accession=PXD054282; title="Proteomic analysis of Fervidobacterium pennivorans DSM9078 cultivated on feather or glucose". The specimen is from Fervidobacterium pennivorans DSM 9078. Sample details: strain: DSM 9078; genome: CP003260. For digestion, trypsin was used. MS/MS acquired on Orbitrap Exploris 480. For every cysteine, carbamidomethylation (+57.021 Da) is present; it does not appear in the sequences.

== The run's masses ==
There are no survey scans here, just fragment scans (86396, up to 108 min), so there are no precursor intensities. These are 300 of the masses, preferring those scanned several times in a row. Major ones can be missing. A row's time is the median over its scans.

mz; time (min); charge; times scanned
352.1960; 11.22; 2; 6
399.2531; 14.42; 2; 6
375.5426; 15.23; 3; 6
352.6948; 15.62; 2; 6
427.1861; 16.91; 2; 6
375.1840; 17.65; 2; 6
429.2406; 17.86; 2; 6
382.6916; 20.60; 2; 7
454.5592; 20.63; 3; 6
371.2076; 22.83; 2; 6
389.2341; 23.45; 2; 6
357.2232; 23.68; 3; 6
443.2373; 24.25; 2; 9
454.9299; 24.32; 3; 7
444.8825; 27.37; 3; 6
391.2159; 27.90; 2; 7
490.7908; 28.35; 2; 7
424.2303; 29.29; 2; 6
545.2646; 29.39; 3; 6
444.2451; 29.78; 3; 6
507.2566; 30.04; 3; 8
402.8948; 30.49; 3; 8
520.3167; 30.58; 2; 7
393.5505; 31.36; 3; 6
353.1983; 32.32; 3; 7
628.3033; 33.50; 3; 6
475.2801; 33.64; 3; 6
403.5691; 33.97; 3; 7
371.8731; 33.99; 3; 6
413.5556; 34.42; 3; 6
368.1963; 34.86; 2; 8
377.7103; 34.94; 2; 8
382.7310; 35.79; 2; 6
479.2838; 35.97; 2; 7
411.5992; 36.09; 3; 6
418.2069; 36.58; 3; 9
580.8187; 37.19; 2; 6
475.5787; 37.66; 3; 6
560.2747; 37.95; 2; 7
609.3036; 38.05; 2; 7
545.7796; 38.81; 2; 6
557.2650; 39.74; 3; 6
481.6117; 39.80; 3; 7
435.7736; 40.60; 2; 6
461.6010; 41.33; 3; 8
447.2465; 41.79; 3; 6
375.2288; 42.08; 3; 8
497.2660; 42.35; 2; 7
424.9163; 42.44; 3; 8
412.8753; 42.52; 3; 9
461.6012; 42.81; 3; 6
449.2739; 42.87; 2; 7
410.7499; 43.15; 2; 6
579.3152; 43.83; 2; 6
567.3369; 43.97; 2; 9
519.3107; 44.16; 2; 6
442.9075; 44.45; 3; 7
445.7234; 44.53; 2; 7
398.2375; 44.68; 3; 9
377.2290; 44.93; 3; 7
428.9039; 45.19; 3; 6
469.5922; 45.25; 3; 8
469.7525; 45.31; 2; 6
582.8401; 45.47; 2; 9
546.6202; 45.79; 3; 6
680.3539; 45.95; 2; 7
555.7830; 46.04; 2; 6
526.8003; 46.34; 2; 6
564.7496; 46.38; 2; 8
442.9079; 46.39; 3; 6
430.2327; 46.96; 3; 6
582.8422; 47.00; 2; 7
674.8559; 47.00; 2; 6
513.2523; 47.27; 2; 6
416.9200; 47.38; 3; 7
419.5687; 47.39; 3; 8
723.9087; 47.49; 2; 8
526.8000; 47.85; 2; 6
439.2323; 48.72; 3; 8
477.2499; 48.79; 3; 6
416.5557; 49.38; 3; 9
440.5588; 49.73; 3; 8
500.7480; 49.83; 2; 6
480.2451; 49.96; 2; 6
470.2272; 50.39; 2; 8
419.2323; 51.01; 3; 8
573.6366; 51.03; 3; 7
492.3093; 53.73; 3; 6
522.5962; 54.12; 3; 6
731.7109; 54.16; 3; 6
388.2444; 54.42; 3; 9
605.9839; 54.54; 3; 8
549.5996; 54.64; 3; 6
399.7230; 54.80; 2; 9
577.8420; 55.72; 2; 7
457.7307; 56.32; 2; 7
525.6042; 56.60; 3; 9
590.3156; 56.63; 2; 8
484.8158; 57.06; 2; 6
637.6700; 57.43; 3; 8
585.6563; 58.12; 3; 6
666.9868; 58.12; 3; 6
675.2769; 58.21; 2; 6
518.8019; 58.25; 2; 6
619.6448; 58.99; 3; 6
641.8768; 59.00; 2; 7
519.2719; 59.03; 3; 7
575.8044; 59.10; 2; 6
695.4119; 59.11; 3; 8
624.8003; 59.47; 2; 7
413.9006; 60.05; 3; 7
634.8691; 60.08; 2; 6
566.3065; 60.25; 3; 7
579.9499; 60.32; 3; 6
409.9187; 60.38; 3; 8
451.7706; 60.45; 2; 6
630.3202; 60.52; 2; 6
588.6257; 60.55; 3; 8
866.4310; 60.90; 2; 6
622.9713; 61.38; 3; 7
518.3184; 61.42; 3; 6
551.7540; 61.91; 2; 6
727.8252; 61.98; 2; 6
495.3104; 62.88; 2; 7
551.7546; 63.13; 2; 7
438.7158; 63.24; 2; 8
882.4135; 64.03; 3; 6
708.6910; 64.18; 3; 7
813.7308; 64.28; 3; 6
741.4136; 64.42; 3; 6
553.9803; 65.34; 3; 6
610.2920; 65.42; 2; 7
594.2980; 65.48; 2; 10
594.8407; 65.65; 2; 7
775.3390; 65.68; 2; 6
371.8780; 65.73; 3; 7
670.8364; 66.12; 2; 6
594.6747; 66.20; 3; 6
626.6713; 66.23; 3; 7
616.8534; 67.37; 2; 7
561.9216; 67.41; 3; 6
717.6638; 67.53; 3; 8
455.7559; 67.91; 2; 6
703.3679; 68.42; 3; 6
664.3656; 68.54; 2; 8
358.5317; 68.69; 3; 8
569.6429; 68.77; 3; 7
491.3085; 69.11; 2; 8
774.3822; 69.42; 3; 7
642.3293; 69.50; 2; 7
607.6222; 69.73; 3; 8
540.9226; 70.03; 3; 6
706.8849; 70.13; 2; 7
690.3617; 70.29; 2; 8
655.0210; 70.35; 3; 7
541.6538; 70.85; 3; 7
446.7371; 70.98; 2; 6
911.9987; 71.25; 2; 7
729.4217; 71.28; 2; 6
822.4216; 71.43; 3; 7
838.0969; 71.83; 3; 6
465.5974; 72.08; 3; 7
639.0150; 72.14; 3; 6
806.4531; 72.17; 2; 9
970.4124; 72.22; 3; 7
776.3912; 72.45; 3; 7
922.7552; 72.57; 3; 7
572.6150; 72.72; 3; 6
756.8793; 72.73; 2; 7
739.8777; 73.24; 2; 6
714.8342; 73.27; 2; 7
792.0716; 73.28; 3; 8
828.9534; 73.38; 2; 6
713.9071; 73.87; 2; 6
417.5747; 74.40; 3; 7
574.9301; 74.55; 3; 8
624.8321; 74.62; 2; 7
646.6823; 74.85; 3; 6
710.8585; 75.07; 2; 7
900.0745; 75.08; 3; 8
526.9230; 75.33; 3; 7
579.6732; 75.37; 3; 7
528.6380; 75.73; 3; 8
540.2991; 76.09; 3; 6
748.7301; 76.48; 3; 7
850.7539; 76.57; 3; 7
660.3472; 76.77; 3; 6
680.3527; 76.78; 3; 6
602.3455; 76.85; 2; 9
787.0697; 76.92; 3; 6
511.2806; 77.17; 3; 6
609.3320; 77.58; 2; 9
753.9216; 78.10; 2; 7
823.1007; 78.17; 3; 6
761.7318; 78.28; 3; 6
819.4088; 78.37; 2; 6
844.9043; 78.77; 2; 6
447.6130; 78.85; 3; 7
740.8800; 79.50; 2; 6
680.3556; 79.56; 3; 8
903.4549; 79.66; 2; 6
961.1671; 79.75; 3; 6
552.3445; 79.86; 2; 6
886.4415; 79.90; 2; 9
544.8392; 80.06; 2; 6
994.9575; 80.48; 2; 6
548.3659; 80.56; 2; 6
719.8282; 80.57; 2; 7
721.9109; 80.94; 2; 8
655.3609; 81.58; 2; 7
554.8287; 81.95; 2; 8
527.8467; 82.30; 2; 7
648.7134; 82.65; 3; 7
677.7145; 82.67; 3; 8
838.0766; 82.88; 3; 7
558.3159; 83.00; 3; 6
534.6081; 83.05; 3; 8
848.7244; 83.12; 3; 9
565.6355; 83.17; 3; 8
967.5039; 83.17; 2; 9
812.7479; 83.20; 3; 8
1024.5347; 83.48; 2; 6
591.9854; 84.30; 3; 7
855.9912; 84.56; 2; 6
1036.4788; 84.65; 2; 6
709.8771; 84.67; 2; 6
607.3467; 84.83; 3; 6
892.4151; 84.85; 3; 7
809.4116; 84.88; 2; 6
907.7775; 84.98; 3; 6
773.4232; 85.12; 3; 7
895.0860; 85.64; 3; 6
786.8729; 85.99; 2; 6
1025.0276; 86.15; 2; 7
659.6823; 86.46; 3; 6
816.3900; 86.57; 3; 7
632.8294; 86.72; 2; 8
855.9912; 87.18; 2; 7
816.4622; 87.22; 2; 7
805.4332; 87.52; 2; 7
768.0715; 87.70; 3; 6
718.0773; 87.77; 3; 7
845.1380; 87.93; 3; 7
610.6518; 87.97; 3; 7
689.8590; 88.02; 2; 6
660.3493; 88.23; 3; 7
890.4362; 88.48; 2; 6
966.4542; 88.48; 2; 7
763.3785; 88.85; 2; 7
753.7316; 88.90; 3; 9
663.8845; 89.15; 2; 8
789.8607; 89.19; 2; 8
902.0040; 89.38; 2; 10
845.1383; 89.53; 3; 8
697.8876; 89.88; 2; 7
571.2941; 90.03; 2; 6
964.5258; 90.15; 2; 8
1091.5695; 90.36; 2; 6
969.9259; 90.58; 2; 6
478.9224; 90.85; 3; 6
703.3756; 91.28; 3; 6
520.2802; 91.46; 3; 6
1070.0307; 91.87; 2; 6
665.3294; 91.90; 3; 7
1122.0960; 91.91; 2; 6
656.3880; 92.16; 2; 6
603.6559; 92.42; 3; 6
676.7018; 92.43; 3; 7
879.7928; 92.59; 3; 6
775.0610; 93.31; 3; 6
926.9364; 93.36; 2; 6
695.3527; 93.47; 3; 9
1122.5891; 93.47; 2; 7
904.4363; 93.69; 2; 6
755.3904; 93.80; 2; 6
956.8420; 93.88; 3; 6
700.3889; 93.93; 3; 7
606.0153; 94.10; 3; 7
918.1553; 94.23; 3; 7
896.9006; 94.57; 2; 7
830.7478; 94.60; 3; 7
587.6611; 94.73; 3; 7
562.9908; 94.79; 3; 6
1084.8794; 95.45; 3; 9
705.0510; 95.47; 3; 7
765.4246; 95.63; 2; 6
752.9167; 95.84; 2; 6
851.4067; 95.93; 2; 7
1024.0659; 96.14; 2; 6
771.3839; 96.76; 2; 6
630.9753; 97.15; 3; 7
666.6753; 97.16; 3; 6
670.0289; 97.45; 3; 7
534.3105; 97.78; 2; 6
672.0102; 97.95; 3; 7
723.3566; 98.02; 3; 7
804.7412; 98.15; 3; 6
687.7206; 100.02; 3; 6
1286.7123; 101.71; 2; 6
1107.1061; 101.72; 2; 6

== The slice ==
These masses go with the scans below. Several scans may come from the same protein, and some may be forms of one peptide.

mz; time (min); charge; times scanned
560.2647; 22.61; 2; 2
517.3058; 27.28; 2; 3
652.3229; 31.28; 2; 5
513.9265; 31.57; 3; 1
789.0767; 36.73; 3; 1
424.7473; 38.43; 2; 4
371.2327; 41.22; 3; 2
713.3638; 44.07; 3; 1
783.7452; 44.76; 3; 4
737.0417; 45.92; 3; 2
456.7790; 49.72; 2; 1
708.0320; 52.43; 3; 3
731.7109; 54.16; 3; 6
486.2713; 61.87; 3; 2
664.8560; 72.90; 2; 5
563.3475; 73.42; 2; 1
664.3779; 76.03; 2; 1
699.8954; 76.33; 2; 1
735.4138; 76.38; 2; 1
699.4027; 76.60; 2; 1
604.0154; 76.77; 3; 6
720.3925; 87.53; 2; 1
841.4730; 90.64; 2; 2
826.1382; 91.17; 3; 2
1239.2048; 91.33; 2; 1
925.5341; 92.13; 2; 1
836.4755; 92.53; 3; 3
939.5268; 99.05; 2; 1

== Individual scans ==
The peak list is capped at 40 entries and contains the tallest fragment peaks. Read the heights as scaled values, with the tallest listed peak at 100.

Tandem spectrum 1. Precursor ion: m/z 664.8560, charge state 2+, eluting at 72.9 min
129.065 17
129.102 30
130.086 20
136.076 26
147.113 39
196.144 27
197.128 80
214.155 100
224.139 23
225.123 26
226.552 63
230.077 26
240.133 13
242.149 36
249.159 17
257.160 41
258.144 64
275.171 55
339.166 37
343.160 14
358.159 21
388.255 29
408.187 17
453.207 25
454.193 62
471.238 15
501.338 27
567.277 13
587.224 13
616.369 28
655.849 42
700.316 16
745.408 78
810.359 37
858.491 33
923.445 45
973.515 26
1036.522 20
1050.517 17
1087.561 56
Leading candidate: QLNDIEDLIQK
Reliability: 0.99
Runners-up: -
Identified fragments:
a2	214.16
y6	745.41
y2-NH3	258.14
b4-NH3	454.19
y9	1087.56
y2	275.17
b8-H2O	923.45
p-H2O^2	655.85
y2-H2O	257.16
y1	147.11
b3-NH3	339.17
b7-H2O	810.36
b2	242.15
y7	858.49
y1-H2O	129.10
y3	388.26
y5	616.37
y4	501.34
b2-NH3	225.12
internal-ND	230.08
y8	973.52
b4-H2O	453.21
b2-H2O	224.14
internal-DIE	358.16
y1-NH3	130.09
b9-H2O	1036.52
internal-LND	343.16
b5-NH3	567.28

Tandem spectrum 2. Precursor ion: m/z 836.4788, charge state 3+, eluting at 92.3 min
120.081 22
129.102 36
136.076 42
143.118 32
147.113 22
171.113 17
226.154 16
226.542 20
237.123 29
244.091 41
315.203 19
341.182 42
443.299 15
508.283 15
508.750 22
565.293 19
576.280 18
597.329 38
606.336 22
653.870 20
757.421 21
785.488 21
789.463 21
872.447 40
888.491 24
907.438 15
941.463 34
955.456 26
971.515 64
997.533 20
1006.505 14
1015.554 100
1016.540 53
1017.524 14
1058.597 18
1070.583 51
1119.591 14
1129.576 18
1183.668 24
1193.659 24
Leading candidate: DGALAAAKELGITLLVVDAQDKPAK
Reliability: 0.90
Runners-up: -
Identified fragments:
y9	971.52
y10	1070.58
b8-NH3^2	341.18
b3	244.09
y8	872.45
b13-H2O^2	597.33
y1-H2O	129.10
internal-LG-CO	143.12
b13-H2O	1193.66
y11	1183.67
b13^2	606.34
y1	147.11
y7	757.42
b14-H2O^2	653.87
b11	997.53
y3	315.20
internal-LG	171.11
internal-KP	226.15
y4	443.30

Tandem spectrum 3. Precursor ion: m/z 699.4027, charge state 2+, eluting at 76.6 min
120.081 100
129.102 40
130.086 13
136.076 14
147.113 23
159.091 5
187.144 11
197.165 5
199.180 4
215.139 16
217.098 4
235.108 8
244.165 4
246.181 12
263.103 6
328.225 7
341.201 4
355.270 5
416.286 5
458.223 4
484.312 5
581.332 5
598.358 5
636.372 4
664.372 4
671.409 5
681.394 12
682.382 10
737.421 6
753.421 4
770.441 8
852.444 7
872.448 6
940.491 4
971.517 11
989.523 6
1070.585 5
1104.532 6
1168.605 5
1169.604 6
Relative to scan 2, this peptide measures about 1109.62 Da lighter. The peaks in common include scan 2's y1, y8, y9 and y10.
Leading candidate: TLLVVDAQDKPAK
Reliability: 0.85
Runners-up: -
Identified fragments:
y1-H2O	129.10
y1	147.11
b2	215.14
y1-NH3	130.09
a2	187.14
y9	971.52
b3	328.23
y8	872.45
y10	1070.59

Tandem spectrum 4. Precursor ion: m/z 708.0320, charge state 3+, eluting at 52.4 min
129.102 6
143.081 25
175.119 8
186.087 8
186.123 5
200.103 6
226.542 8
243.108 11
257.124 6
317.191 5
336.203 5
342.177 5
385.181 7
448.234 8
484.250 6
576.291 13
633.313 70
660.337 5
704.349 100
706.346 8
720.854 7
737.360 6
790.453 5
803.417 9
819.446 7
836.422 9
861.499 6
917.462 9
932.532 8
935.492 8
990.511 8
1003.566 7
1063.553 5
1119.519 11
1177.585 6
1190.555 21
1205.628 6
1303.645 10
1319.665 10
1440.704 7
Leading candidate: AAGGQVVVHIASDNVAGGAMAAR
Reliability: 0.99
Runners-up: -
Identified fragments:
y8	704.35
y7	633.31
b2	143.08
y13	1190.56
y6	576.29
y12	1119.52
internal-GGQ	243.11
b14	1319.67
y14	1303.65
y10	917.46
y9	803.42
y1	175.12
internal-GQ	186.09
y21^2	990.51
y4	448.23
b10	932.53
b11	1003.57
b5	385.18
y15	1440.70
b9	819.45
y15^2	720.85
b4	257.12
b3	200.10
b6	484.25
b13	1205.63
y3	317.19
internal-VVH	336.20
b14^2	660.34
internal-GGQV	342.18

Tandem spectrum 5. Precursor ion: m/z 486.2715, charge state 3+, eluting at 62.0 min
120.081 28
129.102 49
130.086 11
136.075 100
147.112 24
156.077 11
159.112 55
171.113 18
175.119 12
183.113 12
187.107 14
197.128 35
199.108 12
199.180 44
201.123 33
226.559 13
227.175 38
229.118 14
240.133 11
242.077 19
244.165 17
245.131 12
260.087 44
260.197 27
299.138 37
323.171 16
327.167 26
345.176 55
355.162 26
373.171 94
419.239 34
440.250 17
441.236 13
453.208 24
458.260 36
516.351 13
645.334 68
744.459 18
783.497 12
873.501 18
Against scan 1, this peptide measures about 128.10 Da heavier. Recurring here: that scan's y1. Shifted by that mass: that scan's y3 to 516.35 (y4 here), y5 to 744.46 (y6 here), y6 to 873.50 (y7 here).
Leading candidate: QLNDIEDLIQKK
Reliability: 0.90
Runners-up: -
Identified fragments:
y1-H2O	129.10
y1	147.11
b4-H2O	453.21
y6	744.46
y7	873.50
y4	516.35
y1-NH3	130.09

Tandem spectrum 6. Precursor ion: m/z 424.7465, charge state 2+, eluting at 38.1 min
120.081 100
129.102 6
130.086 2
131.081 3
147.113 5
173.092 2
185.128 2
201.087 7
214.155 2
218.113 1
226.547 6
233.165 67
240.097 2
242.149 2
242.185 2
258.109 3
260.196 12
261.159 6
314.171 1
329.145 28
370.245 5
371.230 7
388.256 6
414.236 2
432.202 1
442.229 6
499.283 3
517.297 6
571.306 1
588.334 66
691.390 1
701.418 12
Leading candidate: FIAEQLK
Reliability: 0.98
Runners-up: -
Identified fragments:
imm F	120.08
a2	233.17
y5	588.33
internal-AEQ	329.15
y6	701.42
y2	260.20
internal-AE	201.09
y3-NH3	371.23
internal-IAEQ	442.23
y3	388.26
y4	517.30
y1-H2O	129.10
b2	261.16
y3-H2O	370.25
y1	147.11
internal-EQ	258.11
y4-H2O	499.28
y1-NH3	130.09
internal-QL	242.15
internal-EQ-H2O	240.10
internal-IA	185.13
internal-QL-CO	214.16
internal-AE-CO	173.09
y2-H2O	242.19
y5-NH3	571.31
internal-IAE	314.17

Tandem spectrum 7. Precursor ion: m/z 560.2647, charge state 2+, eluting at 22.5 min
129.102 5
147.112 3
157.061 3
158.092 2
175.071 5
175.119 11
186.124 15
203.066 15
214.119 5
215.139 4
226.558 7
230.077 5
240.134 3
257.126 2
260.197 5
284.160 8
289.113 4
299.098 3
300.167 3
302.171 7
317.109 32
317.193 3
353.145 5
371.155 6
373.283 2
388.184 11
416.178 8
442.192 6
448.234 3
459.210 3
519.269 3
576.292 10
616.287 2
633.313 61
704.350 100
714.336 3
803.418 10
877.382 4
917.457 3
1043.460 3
Against scan 4, this peptide measures about 1002.56 Da lighter. Recurring here: scan 4's y1, y3, y4, y6, y7, y8, y9 and y10. Shifted by that mass: scan 4's b13 to 203.07 (b2 here), b14 to 317.11 (b3 here).
Leading candidate: SDNVAGGAMAAR
Reliability: 0.99
Runners-up: -
Identified fragments:
y8	704.35
y7	633.31
b3	317.11
b2	203.07
internal-NV-CO	186.12
a4	388.18
y1	175.12
y6	576.29
y9	803.42
b4	416.18
internal-NV	214.12
internal-DN	230.08
a2	175.07
a3	289.11
b3-H2O	299.10
y4	448.23
y10	917.46
y3	317.19
y3-NH3	300.17
y5	519.27
y1-NH3	158.09
y7-NH3	616.29
internal-AGGA	257.13

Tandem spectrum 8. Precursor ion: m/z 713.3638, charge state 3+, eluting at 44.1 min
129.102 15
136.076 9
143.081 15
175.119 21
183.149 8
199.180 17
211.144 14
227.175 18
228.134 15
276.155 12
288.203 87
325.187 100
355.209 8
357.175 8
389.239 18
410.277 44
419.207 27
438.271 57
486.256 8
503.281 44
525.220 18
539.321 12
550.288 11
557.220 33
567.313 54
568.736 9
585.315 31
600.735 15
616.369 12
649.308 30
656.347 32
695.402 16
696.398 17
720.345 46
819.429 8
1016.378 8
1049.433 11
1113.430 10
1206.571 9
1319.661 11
Against scan 4, this peptide measures about 16.00 Da heavier. Recurring here: scan 4's b2, b14 and y1. Shifted by that mass: that scan's y7 to 649.31, y8 to 720.35.
Leading candidate: AAGGQVVVHIASDNVAGGAM[+15.9949]AAR
Reliability: 0.90
Runners-up: -
Identified fragments:
y8	720.35
y8-CH4SO	656.35
y7	649.31
y1	175.12
b2	143.08
b14	1319.66

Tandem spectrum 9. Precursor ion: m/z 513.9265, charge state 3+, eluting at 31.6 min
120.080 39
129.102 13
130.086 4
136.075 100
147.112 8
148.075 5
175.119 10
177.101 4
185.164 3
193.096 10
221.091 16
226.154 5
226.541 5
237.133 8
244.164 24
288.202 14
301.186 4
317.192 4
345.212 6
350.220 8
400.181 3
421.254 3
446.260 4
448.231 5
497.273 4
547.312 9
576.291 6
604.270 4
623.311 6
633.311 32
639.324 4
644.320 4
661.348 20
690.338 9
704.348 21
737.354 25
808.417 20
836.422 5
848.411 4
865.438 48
Relative to scan 7, this peptide measures about 420.24 Da heavier. Recurring here: that scan's y1, y3, y4, y6, y7 and y8. Moved by the same mass: scan 7's b2 to 623.31 (b6 here), b3 to 737.35 (b7 here), b4 to 836.42 (b8 here).
Leading candidate: VHIASDNVAGGAMAAR
Reliability: 0.99
Runners-up: -
Identified fragments:
y7	633.31
b7	737.35
y8	704.35
y1	175.12
b2	237.13
b3	350.22
y6	576.29
b6	623.31
y4	448.23
b8	836.42
y3	317.19
b4	421.25
internal-DNVA	400.18

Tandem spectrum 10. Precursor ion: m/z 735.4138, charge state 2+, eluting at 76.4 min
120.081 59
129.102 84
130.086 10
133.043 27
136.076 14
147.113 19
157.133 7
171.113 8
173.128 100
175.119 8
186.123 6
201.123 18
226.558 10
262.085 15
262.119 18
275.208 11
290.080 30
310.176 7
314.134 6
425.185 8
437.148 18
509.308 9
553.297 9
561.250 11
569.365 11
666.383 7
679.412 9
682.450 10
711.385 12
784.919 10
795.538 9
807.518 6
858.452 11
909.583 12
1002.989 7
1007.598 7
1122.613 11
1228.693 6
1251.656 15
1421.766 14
Leading candidate: KVDLIIINPTDSAA
Reliability: 0.90
Runners-up: -
Identified fragments:
b8	909.58
y6	561.25
b5	569.37
b6	682.45
b7	795.54

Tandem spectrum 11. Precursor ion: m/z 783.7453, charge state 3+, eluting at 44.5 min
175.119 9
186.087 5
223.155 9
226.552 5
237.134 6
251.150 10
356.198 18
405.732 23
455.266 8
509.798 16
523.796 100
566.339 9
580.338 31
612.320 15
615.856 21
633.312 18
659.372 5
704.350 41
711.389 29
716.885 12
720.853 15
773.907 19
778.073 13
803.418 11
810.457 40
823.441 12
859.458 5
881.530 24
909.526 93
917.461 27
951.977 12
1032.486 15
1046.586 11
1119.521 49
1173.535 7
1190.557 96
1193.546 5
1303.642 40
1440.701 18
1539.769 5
Against scan 4, this peptide measures about 227.14 Da heavier. Recurring here: scan 4's y8, y9, y10, y12, y13, y14, y15 and y15^2. Shifted by that mass, divided by the ion's charge: that scan's b5 to 612.32 (b7 here), b6 to 711.39 (b8 here), b9 to 1046.59 (b11 here), b14^2 to 773.91 (b16^2 here).
Leading candidate: RAAAGGQVVVHIASDNVAGGAMAAR
Reliability: 0.99
Runners-up: -
Identified fragments:
b11^2	523.80
y13	1190.56
b10	909.53
y12	1119.52
y8	704.35
y14	1303.64
b9	810.46
b12^2	580.34
b8	711.39
y10	917.46
a10	881.53
b9^2	405.73
b13^2	615.86
b16^2	773.91
y7	633.31
y15	1440.70
b8^2	356.20
y11	1032.49
b7	612.32
y15^2	720.85
p-NH3^3	778.07
b15^2	716.89
b17^2	823.44
y9	803.42
b11	1046.59
internal-HI	251.15
y1	175.12
internal-HI-CO	223.16
b10^2	455.27
y13-NH3	1173.54
internal-VH	237.13
b14^2	659.37
internal-GQ	186.09
y16	1539.77

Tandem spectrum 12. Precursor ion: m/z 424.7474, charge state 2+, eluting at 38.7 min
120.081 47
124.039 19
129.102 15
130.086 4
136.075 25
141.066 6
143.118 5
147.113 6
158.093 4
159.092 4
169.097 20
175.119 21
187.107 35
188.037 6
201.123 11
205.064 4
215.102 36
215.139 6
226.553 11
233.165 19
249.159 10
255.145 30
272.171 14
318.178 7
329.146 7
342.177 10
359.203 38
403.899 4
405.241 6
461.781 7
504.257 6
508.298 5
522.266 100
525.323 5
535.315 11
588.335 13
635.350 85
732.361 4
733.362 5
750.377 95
Leading candidate: FIAEQLK
Reliability: 0.30
Runners-up: -
Identified fragments:
imm F	120.08
a2	233.17
y1-H2O	129.10
y5	588.34
y1	147.11
y1-NH3	130.09

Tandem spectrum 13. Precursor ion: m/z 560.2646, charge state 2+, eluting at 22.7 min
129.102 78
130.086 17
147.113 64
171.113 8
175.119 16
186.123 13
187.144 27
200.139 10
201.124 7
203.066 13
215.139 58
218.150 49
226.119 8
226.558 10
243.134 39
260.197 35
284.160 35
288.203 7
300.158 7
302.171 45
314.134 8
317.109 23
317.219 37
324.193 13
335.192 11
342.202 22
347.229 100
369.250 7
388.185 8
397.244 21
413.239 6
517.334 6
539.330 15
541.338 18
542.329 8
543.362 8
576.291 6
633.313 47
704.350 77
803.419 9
Same precursor as scan 7 and at about the same time. The peaks in common include that scan's b2, b3, y1, y6, y7, y8 and y9.
Leading candidate: SDNVAGGAMAAR
Reliability: 0.99
Runners-up: -
Identified fragments:
y8	704.35
y7	633.31
b3	317.11
y1	175.12
b2	203.07
y9	803.42
y6	576.29

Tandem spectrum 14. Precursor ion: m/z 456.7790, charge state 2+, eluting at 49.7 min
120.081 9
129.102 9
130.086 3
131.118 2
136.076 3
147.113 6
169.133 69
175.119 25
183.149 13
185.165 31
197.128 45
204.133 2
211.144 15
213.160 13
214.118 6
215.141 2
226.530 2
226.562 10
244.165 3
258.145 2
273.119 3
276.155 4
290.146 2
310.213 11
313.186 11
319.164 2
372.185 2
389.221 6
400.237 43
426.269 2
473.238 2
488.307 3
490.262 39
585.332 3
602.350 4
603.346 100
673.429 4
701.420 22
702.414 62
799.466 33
Leading candidate: IPVITVDR
Reliability: 0.99
Runners-up: -
Identified fragments:
y5	603.35
internal-PV-CO	169.13
y6	702.41
internal-PV	197.13
y7^2	400.24
y4	490.26
y7	799.47
internal-VI-CO	185.17
y1	175.12
b2	211.14
a2	183.15
internal-VI	213.16
b3	310.21
y2-NH3	273.12
y5-H2O	585.33
y2	290.15
y4-NH3	473.24
y3-NH3	372.19
internal-IT	215.14

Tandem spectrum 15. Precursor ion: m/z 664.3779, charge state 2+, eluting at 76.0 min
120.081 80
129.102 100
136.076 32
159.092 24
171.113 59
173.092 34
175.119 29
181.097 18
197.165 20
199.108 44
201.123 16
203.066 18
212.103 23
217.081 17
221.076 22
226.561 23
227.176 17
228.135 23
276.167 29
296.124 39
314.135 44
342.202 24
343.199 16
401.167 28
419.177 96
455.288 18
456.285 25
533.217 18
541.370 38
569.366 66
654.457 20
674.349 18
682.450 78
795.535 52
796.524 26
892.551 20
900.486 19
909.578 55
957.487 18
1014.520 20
Compared with scan 10, the neutral mass is about 142.07 Da lighter. Shared peaks include that scan's b5, b6, b7 and b8. Shifted by that mass: that scan's y6 to 419.18 (y4 here).
Leading candidate: KVDLIIINPTDS
Reliability: 0.99
Runners-up: -
Identified fragments:
y4	419.18
b6	682.45
b5	569.37
b8	909.58
b7	795.54
internal-PTD	314.14
internal-PTD-H2O	296.12
a5	541.37
y4-H2O	401.17
b4	456.29
internal-DLI	342.20
y2	221.08
a6	654.46
b8-NH3	892.55
y2-H2O	203.07
y5	533.22
b8^2	455.29
b3	343.20

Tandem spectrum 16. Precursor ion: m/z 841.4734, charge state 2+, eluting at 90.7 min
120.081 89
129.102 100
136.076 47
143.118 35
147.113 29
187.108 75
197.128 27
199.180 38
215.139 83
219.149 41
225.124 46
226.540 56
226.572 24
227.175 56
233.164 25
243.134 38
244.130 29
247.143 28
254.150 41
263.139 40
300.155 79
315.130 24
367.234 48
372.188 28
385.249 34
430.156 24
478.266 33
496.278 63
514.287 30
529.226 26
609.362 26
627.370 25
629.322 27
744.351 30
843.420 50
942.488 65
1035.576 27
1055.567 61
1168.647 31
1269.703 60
Leading candidate: ELGITLLVVDAQDKPA
Reliability: 0.99
Runners-up: -
Identified fragments:
a2	215.14
b3	300.16
y2	187.11
y9	942.49
b5-H2O	496.28
y10	1055.57
y12	1269.70
internal-LL	227.18
y8	843.42
b2-H2O	225.12
internal-LL-CO	199.18
b2	243.13
y11	1168.65
y7	744.35
b5	514.29
internal-DK	244.13
internal-QDK	372.19
y6	629.32
b6-H2O	609.36
b6	627.37
internal-DAQ	315.13
internal-DAQD	430.16

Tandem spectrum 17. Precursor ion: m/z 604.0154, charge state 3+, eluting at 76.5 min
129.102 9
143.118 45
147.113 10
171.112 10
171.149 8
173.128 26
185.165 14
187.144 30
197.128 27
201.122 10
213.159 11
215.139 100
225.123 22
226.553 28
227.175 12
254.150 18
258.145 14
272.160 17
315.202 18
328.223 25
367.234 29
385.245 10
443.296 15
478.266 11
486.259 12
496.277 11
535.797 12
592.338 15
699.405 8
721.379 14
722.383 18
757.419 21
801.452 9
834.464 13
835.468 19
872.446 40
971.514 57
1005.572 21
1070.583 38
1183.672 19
Relative to scan 16, the neutral mass is about 128.09 Da heavier. Shifted by that mass: that scan's y2 to 315.20 (y3 here), y6 to 757.42 (y7 here), y7 to 872.45 (y8 here), y8 to 971.51 (y9 here), y9 to 1070.58 (y10 here).
Leading candidate: ELGITLLVVDAQDKPAK
Reliability: 0.99
Runners-up: -
Identified fragments:
a2	215.14
y9	971.51
internal-LG-CO	143.12
y8	872.45
y10	1070.58
internal-ITL	328.22
b2-H2O	225.12
y7	757.42
y11	1183.67
y3	315.20
a3	272.16
y11^2	592.34
y4	443.30
internal-LV-CO	185.17
y10^2	535.80
internal-LL	227.18
y9^2	486.26
internal-LV	213.16
b5-H2O	496.28
internal-LG	171.11
y2-NH3	201.12
y1	147.11
internal-LGIT	385.25
y1-H2O	129.10
y13^2	699.41

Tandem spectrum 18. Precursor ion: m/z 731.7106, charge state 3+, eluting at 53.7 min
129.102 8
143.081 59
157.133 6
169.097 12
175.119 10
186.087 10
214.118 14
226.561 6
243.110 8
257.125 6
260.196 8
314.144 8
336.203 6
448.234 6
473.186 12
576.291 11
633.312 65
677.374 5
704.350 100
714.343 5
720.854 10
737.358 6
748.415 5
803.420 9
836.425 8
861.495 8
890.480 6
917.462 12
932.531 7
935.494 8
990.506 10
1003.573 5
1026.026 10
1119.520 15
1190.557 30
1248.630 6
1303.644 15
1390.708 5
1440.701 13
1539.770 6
Relative to scan 4, this peptide measures about 71.04 Da heavier. Shared peaks include that scan's y9, y10, y12, y13, y14, y15, y15^2 and y21^2. Moved by the same mass: that scan's b9 to 890.48 (b10 here), b10 to 1003.57 (b11 here), b14 to 1390.71 (b15 here).
Leading candidate: AAAGGQVVVHIASDNVAGGAMAAR
Reliability: 0.99
Runners-up: -
Identified fragments:
y8	704.35
y7	633.31
b2	143.08
y13	1190.56
y12	1119.52
y14	1303.64
b3	214.12
y15	1440.70
y10	917.46
y6	576.29
y21^2	990.51
y15^2	720.85
internal-GQ	186.09
y1	175.12
y22^2	1026.03
y9	803.42
internal-GGQ	243.11
internal-AGGQ	314.14
internal-AAGG	257.13
y16	1539.77
b10	890.48
internal-VVH	336.20
y4	448.23
b11	1003.57
b15	1390.71

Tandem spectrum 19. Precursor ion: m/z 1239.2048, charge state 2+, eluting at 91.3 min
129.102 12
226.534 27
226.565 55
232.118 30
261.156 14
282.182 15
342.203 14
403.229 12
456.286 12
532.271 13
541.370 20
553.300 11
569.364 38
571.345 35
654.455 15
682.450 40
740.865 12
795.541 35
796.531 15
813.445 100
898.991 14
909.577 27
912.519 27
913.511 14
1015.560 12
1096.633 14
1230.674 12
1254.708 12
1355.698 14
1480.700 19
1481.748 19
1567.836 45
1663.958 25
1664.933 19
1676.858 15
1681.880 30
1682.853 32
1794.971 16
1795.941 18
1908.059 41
Leading candidate: KVDLIIINPTDSAAIVPAIEAANK with an M+1 precursor
Reliability: 0.99
Runners-up: -
Identified fragments:
y8	813.45
y16	1567.84
y19	1908.06
b6	682.45
b5	569.36
b7	795.54
y17	1681.88
y9	912.52
b8	909.58
b16	1663.96
a5	541.37
y18	1794.97
a6	654.46
internal-PAI	282.18
y11	1096.63
internal-DLI	342.20
y2	261.16
y5	532.27
b4	456.29
y4	403.23
y1-H2O	129.10
y13	1254.71
internal-PAIEAA	553.30

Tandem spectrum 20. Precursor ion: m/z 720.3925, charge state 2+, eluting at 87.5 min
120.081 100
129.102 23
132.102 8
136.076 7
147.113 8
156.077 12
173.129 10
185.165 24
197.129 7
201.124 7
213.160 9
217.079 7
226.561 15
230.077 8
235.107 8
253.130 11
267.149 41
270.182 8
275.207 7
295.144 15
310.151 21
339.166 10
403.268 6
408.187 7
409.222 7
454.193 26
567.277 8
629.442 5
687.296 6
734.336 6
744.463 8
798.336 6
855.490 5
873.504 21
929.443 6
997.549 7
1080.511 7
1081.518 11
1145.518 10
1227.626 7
Compared with scan 5, this peptide measures about 17.02 Da lighter. The peaks in common include that scan's y1, y6 and y7.
Leading candidate: [-17.0265]-QLNDIEDLIQKK
Reliability: 0.99
Runners-up: -
Identified fragments:
b4	454.19
y1-H2O	129.10
y7	873.50
b3	339.17
y1	147.11
y6	744.46
b5	567.28
y2	275.21
a2	197.13
y3	403.27
y7-H2O	855.49

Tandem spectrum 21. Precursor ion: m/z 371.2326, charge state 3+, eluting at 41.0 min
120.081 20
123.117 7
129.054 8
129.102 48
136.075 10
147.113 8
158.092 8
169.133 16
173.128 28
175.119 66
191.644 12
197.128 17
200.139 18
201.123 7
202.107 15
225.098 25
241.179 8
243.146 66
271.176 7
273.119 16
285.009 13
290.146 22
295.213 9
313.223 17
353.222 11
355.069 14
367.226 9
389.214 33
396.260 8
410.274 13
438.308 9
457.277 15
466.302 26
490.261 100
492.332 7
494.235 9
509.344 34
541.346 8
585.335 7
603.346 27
Against scan 14, this peptide measures about 199.13 Da heavier. Recurring here: scan 14's y1, y2, y4 and y5. Shifted by that mass: that scan's b2 to 410.27 (b4 here), b3 to 509.34 (b5 here).
Leading candidate: AKIPVITVDR
Reliability: 0.99
Runners-up: -
Identified fragments:
y4	490.26
y1	175.12
b5	509.34
y3	389.21
internal-TV-CO	173.13
y5	603.35
y2	290.15
b2	200.14
b3	313.22
b4-NH3^2	197.13
y2-NH3	273.12
b4	410.27
b3-H2O	295.21
internal-KIPV	438.31
y1-NH3	158.09
internal-TV	201.12
y5-H2O	585.34

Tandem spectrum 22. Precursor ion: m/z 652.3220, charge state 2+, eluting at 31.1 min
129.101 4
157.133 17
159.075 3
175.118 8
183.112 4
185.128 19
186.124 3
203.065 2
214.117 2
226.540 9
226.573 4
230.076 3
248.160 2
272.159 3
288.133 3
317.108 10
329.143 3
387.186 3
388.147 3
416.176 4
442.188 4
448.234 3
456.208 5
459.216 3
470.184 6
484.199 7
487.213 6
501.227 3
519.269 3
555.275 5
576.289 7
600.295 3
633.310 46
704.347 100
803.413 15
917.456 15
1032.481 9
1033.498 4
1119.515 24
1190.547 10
Against scan 7, the neutral mass is about 184.11 Da heavier. Recurring here: that scan's y1, y4, y5, y6, y7, y8, y9 and y10. Moved by the same mass: that scan's b2 to 387.19 (b4 here), b3 to 501.23 (b5 here), b4 to 600.30 (b6 here).
Leading candidate: IASDNVAGGAMAAR
Reliability: 0.99
Runners-up: -
Identified fragments:
y8	704.35
y7	633.31
y12	1119.52
b2	185.13
a2	157.13
y9	803.41
y10	917.46
y13	1190.55
internal-SDN	317.11
y11	1032.48
y1	175.12
y6	576.29
b5-NH3	484.20
internal-SDNV	416.18
internal-DN	230.08
internal-ASDN	388.15
y4	448.23
b6	600.30
internal-AS	159.08
internal-NV-CO	186.12
b4	387.19
b3	272.16
internal-DNV	329.14
b5	501.23
y5	519.27
internal-SD	203.07
internal-NV	214.12

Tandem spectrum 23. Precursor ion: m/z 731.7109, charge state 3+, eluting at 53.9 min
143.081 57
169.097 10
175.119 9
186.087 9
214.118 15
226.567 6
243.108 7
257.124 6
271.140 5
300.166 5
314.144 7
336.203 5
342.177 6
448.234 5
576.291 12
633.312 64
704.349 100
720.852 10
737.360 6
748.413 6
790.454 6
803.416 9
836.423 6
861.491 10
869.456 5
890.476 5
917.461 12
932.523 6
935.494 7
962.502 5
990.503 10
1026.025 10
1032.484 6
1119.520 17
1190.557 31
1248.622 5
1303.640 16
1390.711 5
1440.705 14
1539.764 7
Same precursor as scan 18 and at about the same time. Shared peaks include scan 18's y12, y13, y14, y15, y15^2, y16, y21^2 and y22^2.
Leading candidate: AAAGGQVVVHIASDNVAGGAMAAR
Reliability: 0.99
Runners-up: -
Identified fragments:
y8	704.35
y7	633.31
b2	143.08
y13	1190.56
y12	1119.52
y14	1303.64
b3	214.12
y15	1440.71
y10	917.46
y6	576.29
y15^2	720.85
y22^2	1026.03
y21^2	990.50
y1	175.12
internal-GQ	186.09
y9	803.42
internal-GGQ	243.11
internal-AGGQ	314.14
y16	1539.76
internal-GGQV	342.18
internal-AAGG	257.12
y11	1032.48
y4	448.23
b15	1390.71
internal-VVH	336.20
b10	890.48
y18^2	869.46
b4	271.14
y3-NH3	300.17

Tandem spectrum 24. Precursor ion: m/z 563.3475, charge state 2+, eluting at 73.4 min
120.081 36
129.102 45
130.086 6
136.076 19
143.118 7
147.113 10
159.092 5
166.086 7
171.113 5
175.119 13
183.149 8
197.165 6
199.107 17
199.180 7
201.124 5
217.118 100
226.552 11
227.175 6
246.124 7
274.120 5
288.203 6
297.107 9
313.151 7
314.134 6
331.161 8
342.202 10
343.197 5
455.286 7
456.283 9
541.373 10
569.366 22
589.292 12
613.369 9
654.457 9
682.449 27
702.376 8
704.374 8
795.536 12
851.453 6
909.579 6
Compared with scan 15, the neutral mass is about 202.06 Da lighter. Shared peaks include that scan's b3, b4, b5, b6, b7 and b8. Moved by the same mass: scan 15's y4 to 217.12 (y2 here), y5 to 331.16 (y3 here).
Leading candidate: KVDLIIINPT
Reliability: 0.99
Runners-up: -
Identified fragments:
y2	217.12
b6	682.45
b5	569.37
y2-H2O	199.11
b7	795.54
a5	541.37
internal-DLI	342.20
b4	456.28
a6	654.46
y3	331.16
internal-DLII	455.29
internal-LI-CO	199.18
y3-H2O	313.15
b8	909.58
y3-NH3	314.13
internal-LI	227.18
b3	343.20

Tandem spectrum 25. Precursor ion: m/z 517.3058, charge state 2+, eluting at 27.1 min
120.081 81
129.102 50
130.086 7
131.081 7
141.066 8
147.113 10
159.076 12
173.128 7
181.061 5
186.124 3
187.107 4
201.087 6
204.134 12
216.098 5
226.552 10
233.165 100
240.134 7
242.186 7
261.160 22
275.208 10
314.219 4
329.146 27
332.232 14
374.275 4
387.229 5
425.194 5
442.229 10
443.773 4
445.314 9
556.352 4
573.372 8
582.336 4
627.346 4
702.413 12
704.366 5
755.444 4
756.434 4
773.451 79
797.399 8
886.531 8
Compared with scan 6, the neutral mass is about 185.12 Da heavier. Shared peaks include scan 6's b2 and y1. Moved by the same mass: scan 6's y2 to 445.31 (y4 here), y3 to 573.37 (y5 here), y4 to 702.41 (y6 here), y5 to 773.45 (y7 here), y6 to 886.53 (y8 here).
Leading candidate: FIAEQLKGK
Reliability: 0.99
Runners-up: -
Identified fragments:
a2	233.17
imm F	120.08
y7	773.45
y1-H2O	129.10
internal-AEQ	329.15
b2	261.16
y3	332.23
y6	702.41
y2	204.13
y1	147.11
internal-IAEQ	442.23
y4	445.31
y8	886.53
y5	573.37
y1-NH3	130.09
internal-LK	242.19
internal-AE	201.09
y7^2	387.23
y8^2	443.77
y3-H2O	314.22
y7-H2O	755.44
y2-NH3	187.11
y2-H2O	186.12

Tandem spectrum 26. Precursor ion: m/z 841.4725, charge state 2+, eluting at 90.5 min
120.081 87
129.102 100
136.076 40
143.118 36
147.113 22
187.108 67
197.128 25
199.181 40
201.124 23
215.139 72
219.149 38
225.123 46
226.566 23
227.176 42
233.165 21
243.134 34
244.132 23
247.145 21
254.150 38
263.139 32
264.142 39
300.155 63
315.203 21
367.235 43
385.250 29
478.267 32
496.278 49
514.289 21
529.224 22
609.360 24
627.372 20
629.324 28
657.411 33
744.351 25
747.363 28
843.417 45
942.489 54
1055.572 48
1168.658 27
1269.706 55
The same precursor as scan 16 and at about the same time. Shared peaks include that scan's y2, y6, y7, y8, y9, y10, y11 and y12.
Leading candidate: ELGITLLVVDAQDKPA
Reliability: 0.99
Runners-up: -
Identified fragments:
a2	215.14
y2	187.11
b3	300.16
y12	1269.71
y9	942.49
b5-H2O	496.28
y10	1055.57
b2-H2O	225.12
y8	843.42
internal-LL	227.18
internal-LL-CO	199.18
b2	243.13
y6	629.32
y11	1168.66
y7	744.35
b6-H2O	609.36
internal-DK	244.13
b5	514.29
y3	315.20
b6	627.37

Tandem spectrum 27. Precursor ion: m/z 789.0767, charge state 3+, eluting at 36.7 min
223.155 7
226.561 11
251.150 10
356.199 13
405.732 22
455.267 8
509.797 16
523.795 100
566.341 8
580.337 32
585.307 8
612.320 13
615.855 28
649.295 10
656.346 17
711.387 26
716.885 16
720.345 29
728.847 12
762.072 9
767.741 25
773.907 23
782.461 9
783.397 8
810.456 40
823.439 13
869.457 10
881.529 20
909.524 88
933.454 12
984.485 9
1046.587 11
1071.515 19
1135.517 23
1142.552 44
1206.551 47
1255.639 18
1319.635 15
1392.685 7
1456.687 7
Compared with scan 11, this peptide measures about 15.99 Da heavier. The peaks in common include that scan's b10^2, b11, b11^2, b12^2, b13^2, b15^2, b16^2 and b17^2. Moved by the same mass: scan 11's y8 to 720.35, y10 to 933.45, y12 to 1135.52, y13 to 1206.55, y14 to 1319.64.
Leading candidate: RAAAGGQVVVHIASDNVAGGAM[+15.9949]AAR
Reliability: 0.90
Runners-up: -
Identified fragments:
b11^2	523.80
b10	909.52
y13	1206.55
y13-CH4SO	1142.55
b9	810.46
b12^2	580.34
y8	720.35
b13^2	615.86
b8	711.39
p-CH4SO^3	767.74
b16^2	773.91
y12	1135.52
b9^2	405.73
a10	881.53
y12-CH4SO	1071.52
y14-CH4SO	1255.64
y8-CH4SO	656.35
b15^2	716.89
y14	1319.64
b17^2	823.44
b8^2	356.20
b7	612.32
y15^2	728.85
y10	933.45
b11	1046.59
y10-CH4SO	869.46
internal-HI	251.15
y11-CH4SO	984.49
a9	782.46
b10^2	455.27
y7-CH4SO	585.31
p-NH3^3	783.40
y15	1456.69
internal-HI-CO	223.16

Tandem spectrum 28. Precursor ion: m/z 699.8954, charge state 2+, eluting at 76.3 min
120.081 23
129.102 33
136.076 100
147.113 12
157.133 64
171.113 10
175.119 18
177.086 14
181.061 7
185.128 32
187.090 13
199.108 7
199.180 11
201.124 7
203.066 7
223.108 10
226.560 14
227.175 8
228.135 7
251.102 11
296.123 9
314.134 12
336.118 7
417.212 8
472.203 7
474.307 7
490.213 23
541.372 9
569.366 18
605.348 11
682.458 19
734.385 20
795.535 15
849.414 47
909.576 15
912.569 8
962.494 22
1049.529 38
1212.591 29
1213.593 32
Against scan 15, this peptide measures about 71.04 Da heavier. The peaks in common include scan 15's b5, b7 and b8. Moved by the same mass: scan 15's y4 to 490.21 (y5 here).
Leading candidate: KVDLIIINPTDSA
Reliability: 0.90
Runners-up: -
Identified fragments:
y5	490.21
b5	569.37
b7	795.54
b8	909.58
y2	177.09
a5	541.37
y5-H2O	472.20

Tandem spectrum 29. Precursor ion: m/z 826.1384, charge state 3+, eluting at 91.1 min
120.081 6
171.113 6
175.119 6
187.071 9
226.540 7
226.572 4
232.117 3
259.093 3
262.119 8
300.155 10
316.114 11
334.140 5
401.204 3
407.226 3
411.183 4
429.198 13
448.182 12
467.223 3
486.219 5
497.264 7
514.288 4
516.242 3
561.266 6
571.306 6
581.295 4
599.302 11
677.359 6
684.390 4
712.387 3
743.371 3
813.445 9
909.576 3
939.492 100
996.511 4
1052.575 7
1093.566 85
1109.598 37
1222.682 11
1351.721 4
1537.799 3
Leading candidate: KVDLIIINPTDSAAIVPAIEAANK
Reliability: 0.60
Runners-up: -
Identified fragments:
b11	1222.68
y8	813.45
y14-H2O	1351.72
y8^2	407.23
b8	909.58
Another precursor seems to contribute: IGEELGIPVYLYER, charge 2, m/z 825.94; its peaks: b2 171.11, y1 175.12, b3 300.16, b4 429.20, y3 467.22, b6 599.30, b7 712.39, y5 743.37, y7 939.49, y8 1052.58, y9 1109.60, y13 1537.80

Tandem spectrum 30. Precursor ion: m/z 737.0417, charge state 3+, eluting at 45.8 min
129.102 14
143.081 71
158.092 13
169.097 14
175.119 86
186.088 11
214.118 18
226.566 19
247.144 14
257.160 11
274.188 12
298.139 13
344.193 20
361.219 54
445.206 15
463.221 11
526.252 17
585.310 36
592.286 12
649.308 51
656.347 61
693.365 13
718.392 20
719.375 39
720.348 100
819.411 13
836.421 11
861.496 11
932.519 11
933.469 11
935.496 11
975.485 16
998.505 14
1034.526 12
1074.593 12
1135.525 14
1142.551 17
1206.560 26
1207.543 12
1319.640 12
Against scan 23, this peptide measures about 15.99 Da heavier. The peaks in common include scan 23's b2, b3 and y1. Moved by the same mass: that scan's y6 to 592.29, y7 to 649.31, y8 to 720.35, y9 to 819.41, y10 to 933.47.
Leading candidate: AAAGGQVVVHIASDNVAGGAM[+15.9949]AAR
Reliability: 0.90
Runners-up: -
Identified fragments:
y8	720.35
y1	175.12
b2	143.08
y8-CH4SO	656.35
y7	649.31
y7-CH4SO	585.31
y13	1206.56
b3	214.12
y13-CH4SO	1142.55
y21^2	998.51
y12	1135.53
y1-NH3	158.09
y9	819.41
y6	592.29
b12	1074.59
y14	1319.64
internal-GQ	186.09
y10	933.47

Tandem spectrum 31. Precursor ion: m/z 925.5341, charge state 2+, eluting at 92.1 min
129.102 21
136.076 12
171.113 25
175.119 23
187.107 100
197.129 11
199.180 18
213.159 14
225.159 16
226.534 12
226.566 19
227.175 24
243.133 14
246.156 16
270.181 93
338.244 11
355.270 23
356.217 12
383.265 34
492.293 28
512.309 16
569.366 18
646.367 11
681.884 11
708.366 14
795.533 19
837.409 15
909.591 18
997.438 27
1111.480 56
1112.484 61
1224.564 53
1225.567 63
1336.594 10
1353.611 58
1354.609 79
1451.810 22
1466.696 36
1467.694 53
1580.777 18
Leading candidate: KVDLIIINPTDSAAIVPA
Reliability: 0.85
Runners-up: -
Identified fragments:
y2	187.11
b14	1451.81
b7	795.53
b5	569.37
b13-H2O^2	681.88
b12-H2O^2	646.37

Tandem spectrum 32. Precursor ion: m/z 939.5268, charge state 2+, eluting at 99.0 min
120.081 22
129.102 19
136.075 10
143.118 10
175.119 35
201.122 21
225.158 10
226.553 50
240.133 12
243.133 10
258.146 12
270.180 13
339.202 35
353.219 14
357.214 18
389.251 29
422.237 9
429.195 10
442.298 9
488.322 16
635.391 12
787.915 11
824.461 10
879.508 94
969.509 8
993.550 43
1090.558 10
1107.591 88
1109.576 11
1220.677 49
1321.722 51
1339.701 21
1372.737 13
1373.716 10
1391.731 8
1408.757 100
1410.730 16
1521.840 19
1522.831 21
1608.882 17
Leading candidate: VGLSLSTLNNPFFVTLR
Reliability: 0.99
Runners-up: -
Identified fragments:
y12	1408.76
y7	879.51
y9	1107.59
y11	1321.72
y10	1220.68
y8	993.55
y1	175.12
b4-H2O	339.20
y3	389.25
imm F	120.08
y13 isotope	1522.83
internal-LS	201.12
y13	1521.84
a2	129.10
b4	357.21
y14	1608.88
y4	488.32
b3	270.18
b13-H2O	1372.74
internal-GLS-H2O	240.13
internal-GLS	258.15
y5	635.39
b13-NH3	1373.72
y9-NH3	1090.56
y12-NH3	1391.73

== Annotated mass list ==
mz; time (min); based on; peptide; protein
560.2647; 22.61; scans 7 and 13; SDNVAGGAMAAR; Monosaccharide ABC transporter substrate-binding protein, CUT2 family (H9U9W4)
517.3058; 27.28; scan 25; FIAEQLKGK; Monosaccharide ABC transporter substrate-binding protein, CUT2 family (H9U9W4)
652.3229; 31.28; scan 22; IASDNVAGGAMAAR; Monosaccharide ABC transporter substrate-binding protein, CUT2 family (H9U9W4)
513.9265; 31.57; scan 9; VHIASDNVAGGAMAAR; Monosaccharide ABC transporter substrate-binding protein, CUT2 family (H9U9W4)
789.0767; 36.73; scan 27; RAAAGGQVVVHIASDNVAGGAM[+15.9949]AAR; Monosaccharide ABC transporter substrate-binding protein, CUT2 family (H9U9W4)
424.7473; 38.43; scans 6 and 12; FIAEQLK; Monosaccharide ABC transporter substrate-binding protein, CUT2 family (H9U9W4)
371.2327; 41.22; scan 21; AKIPVITVDR; Monosaccharide ABC transporter substrate-binding protein, CUT2 family (H9U9W4)
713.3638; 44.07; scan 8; AAGGQVVVHIASDNVAGGAM[+15.9949]AAR; Monosaccharide ABC transporter substrate-binding protein, CUT2 family (H9U9W4)
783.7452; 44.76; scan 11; RAAAGGQVVVHIASDNVAGGAMAAR; Monosaccharide ABC transporter substrate-binding protein, CUT2 family (H9U9W4)
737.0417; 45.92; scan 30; AAAGGQVVVHIASDNVAGGAM[+15.9949]AAR; Monosaccharide ABC transporter substrate-binding protein, CUT2 family (H9U9W4)
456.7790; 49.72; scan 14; IPVITVDR; Monosaccharide ABC transporter substrate-binding protein, CUT2 family (H9U9W4)
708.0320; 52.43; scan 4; AAGGQVVVHIASDNVAGGAMAAR; Monosaccharide ABC transporter substrate-binding protein, CUT2 family (H9U9W4)
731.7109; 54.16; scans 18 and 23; AAAGGQVVVHIASDNVAGGAMAAR; Monosaccharide ABC transporter substrate-binding protein, CUT2 family (H9U9W4)
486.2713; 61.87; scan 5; QLNDIEDLIQKK; Monosaccharide ABC transporter substrate-binding protein, CUT2 family (H9U9W4)
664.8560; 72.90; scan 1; QLNDIEDLIQK; Monosaccharide ABC transporter substrate-binding protein, CUT2 family (H9U9W4)
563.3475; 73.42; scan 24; KVDLIIINPT; Monosaccharide ABC transporter substrate-binding protein, CUT2 family (H9U9W4)
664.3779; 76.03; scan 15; KVDLIIINPTDS; Monosaccharide ABC transporter substrate-binding protein, CUT2 family (H9U9W4)
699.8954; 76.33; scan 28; KVDLIIINPTDSA; Monosaccharide ABC transporter substrate-binding protein, CUT2 family (H9U9W4)
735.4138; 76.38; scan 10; KVDLIIINPTDSAA; Monosaccharide ABC transporter substrate-binding protein, CUT2 family (H9U9W4)
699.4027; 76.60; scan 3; TLLVVDAQDKPAK; Monosaccharide ABC transporter substrate-binding protein, CUT2 family (H9U9W4)
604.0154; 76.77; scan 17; ELGITLLVVDAQDKPAK; Monosaccharide ABC transporter substrate-binding protein, CUT2 family (H9U9W4)
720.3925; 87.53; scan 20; [-17.0265]-QLNDIEDLIQKK; Monosaccharide ABC transporter substrate-binding protein, CUT2 family (H9U9W4)
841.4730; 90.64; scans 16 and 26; ELGITLLVVDAQDKPA; Monosaccharide ABC transporter substrate-binding protein, CUT2 family (H9U9W4)
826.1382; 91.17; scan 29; KVDLIIINPTDSAAIVPAIEAANK (uncertain); Monosaccharide ABC transporter substrate-binding protein, CUT2 family (H9U9W4), if the peptide is right
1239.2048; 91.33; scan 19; KVDLIIINPTDSAAIVPAIEAANK with an M+1 precursor; Monosaccharide ABC transporter substrate-binding protein, CUT2 family (H9U9W4)
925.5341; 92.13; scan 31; KVDLIIINPTDSAAIVPA; Monosaccharide ABC transporter substrate-binding protein, CUT2 family (H9U9W4)
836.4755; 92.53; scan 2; DGALAAAKELGITLLVVDAQDKPAK; Monosaccharide ABC transporter substrate-binding protein, CUT2 family (H9U9W4)
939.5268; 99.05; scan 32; VGLSLSTLNNPFFVTLR; Monosaccharide ABC transporter substrate-binding protein, CUT2 family (H9U9W4)

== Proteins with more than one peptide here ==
- Scans 1, 2, 3, 4, 5, 6, 7, 8, 9, 10, 11, 13, 14, 15, 16, 17, 18, 19, 20, 21, 22, 23, 24, 25, 26, 27, 28, 30, 31 and 32: 23 peptides of Monosaccharide ABC transporter substrate-binding protein, CUT2 family (Ferpe_0154, H9U9W4). These scans cover residues 22-141 of its 290 residues. Scans 12 and 29 may belong here too.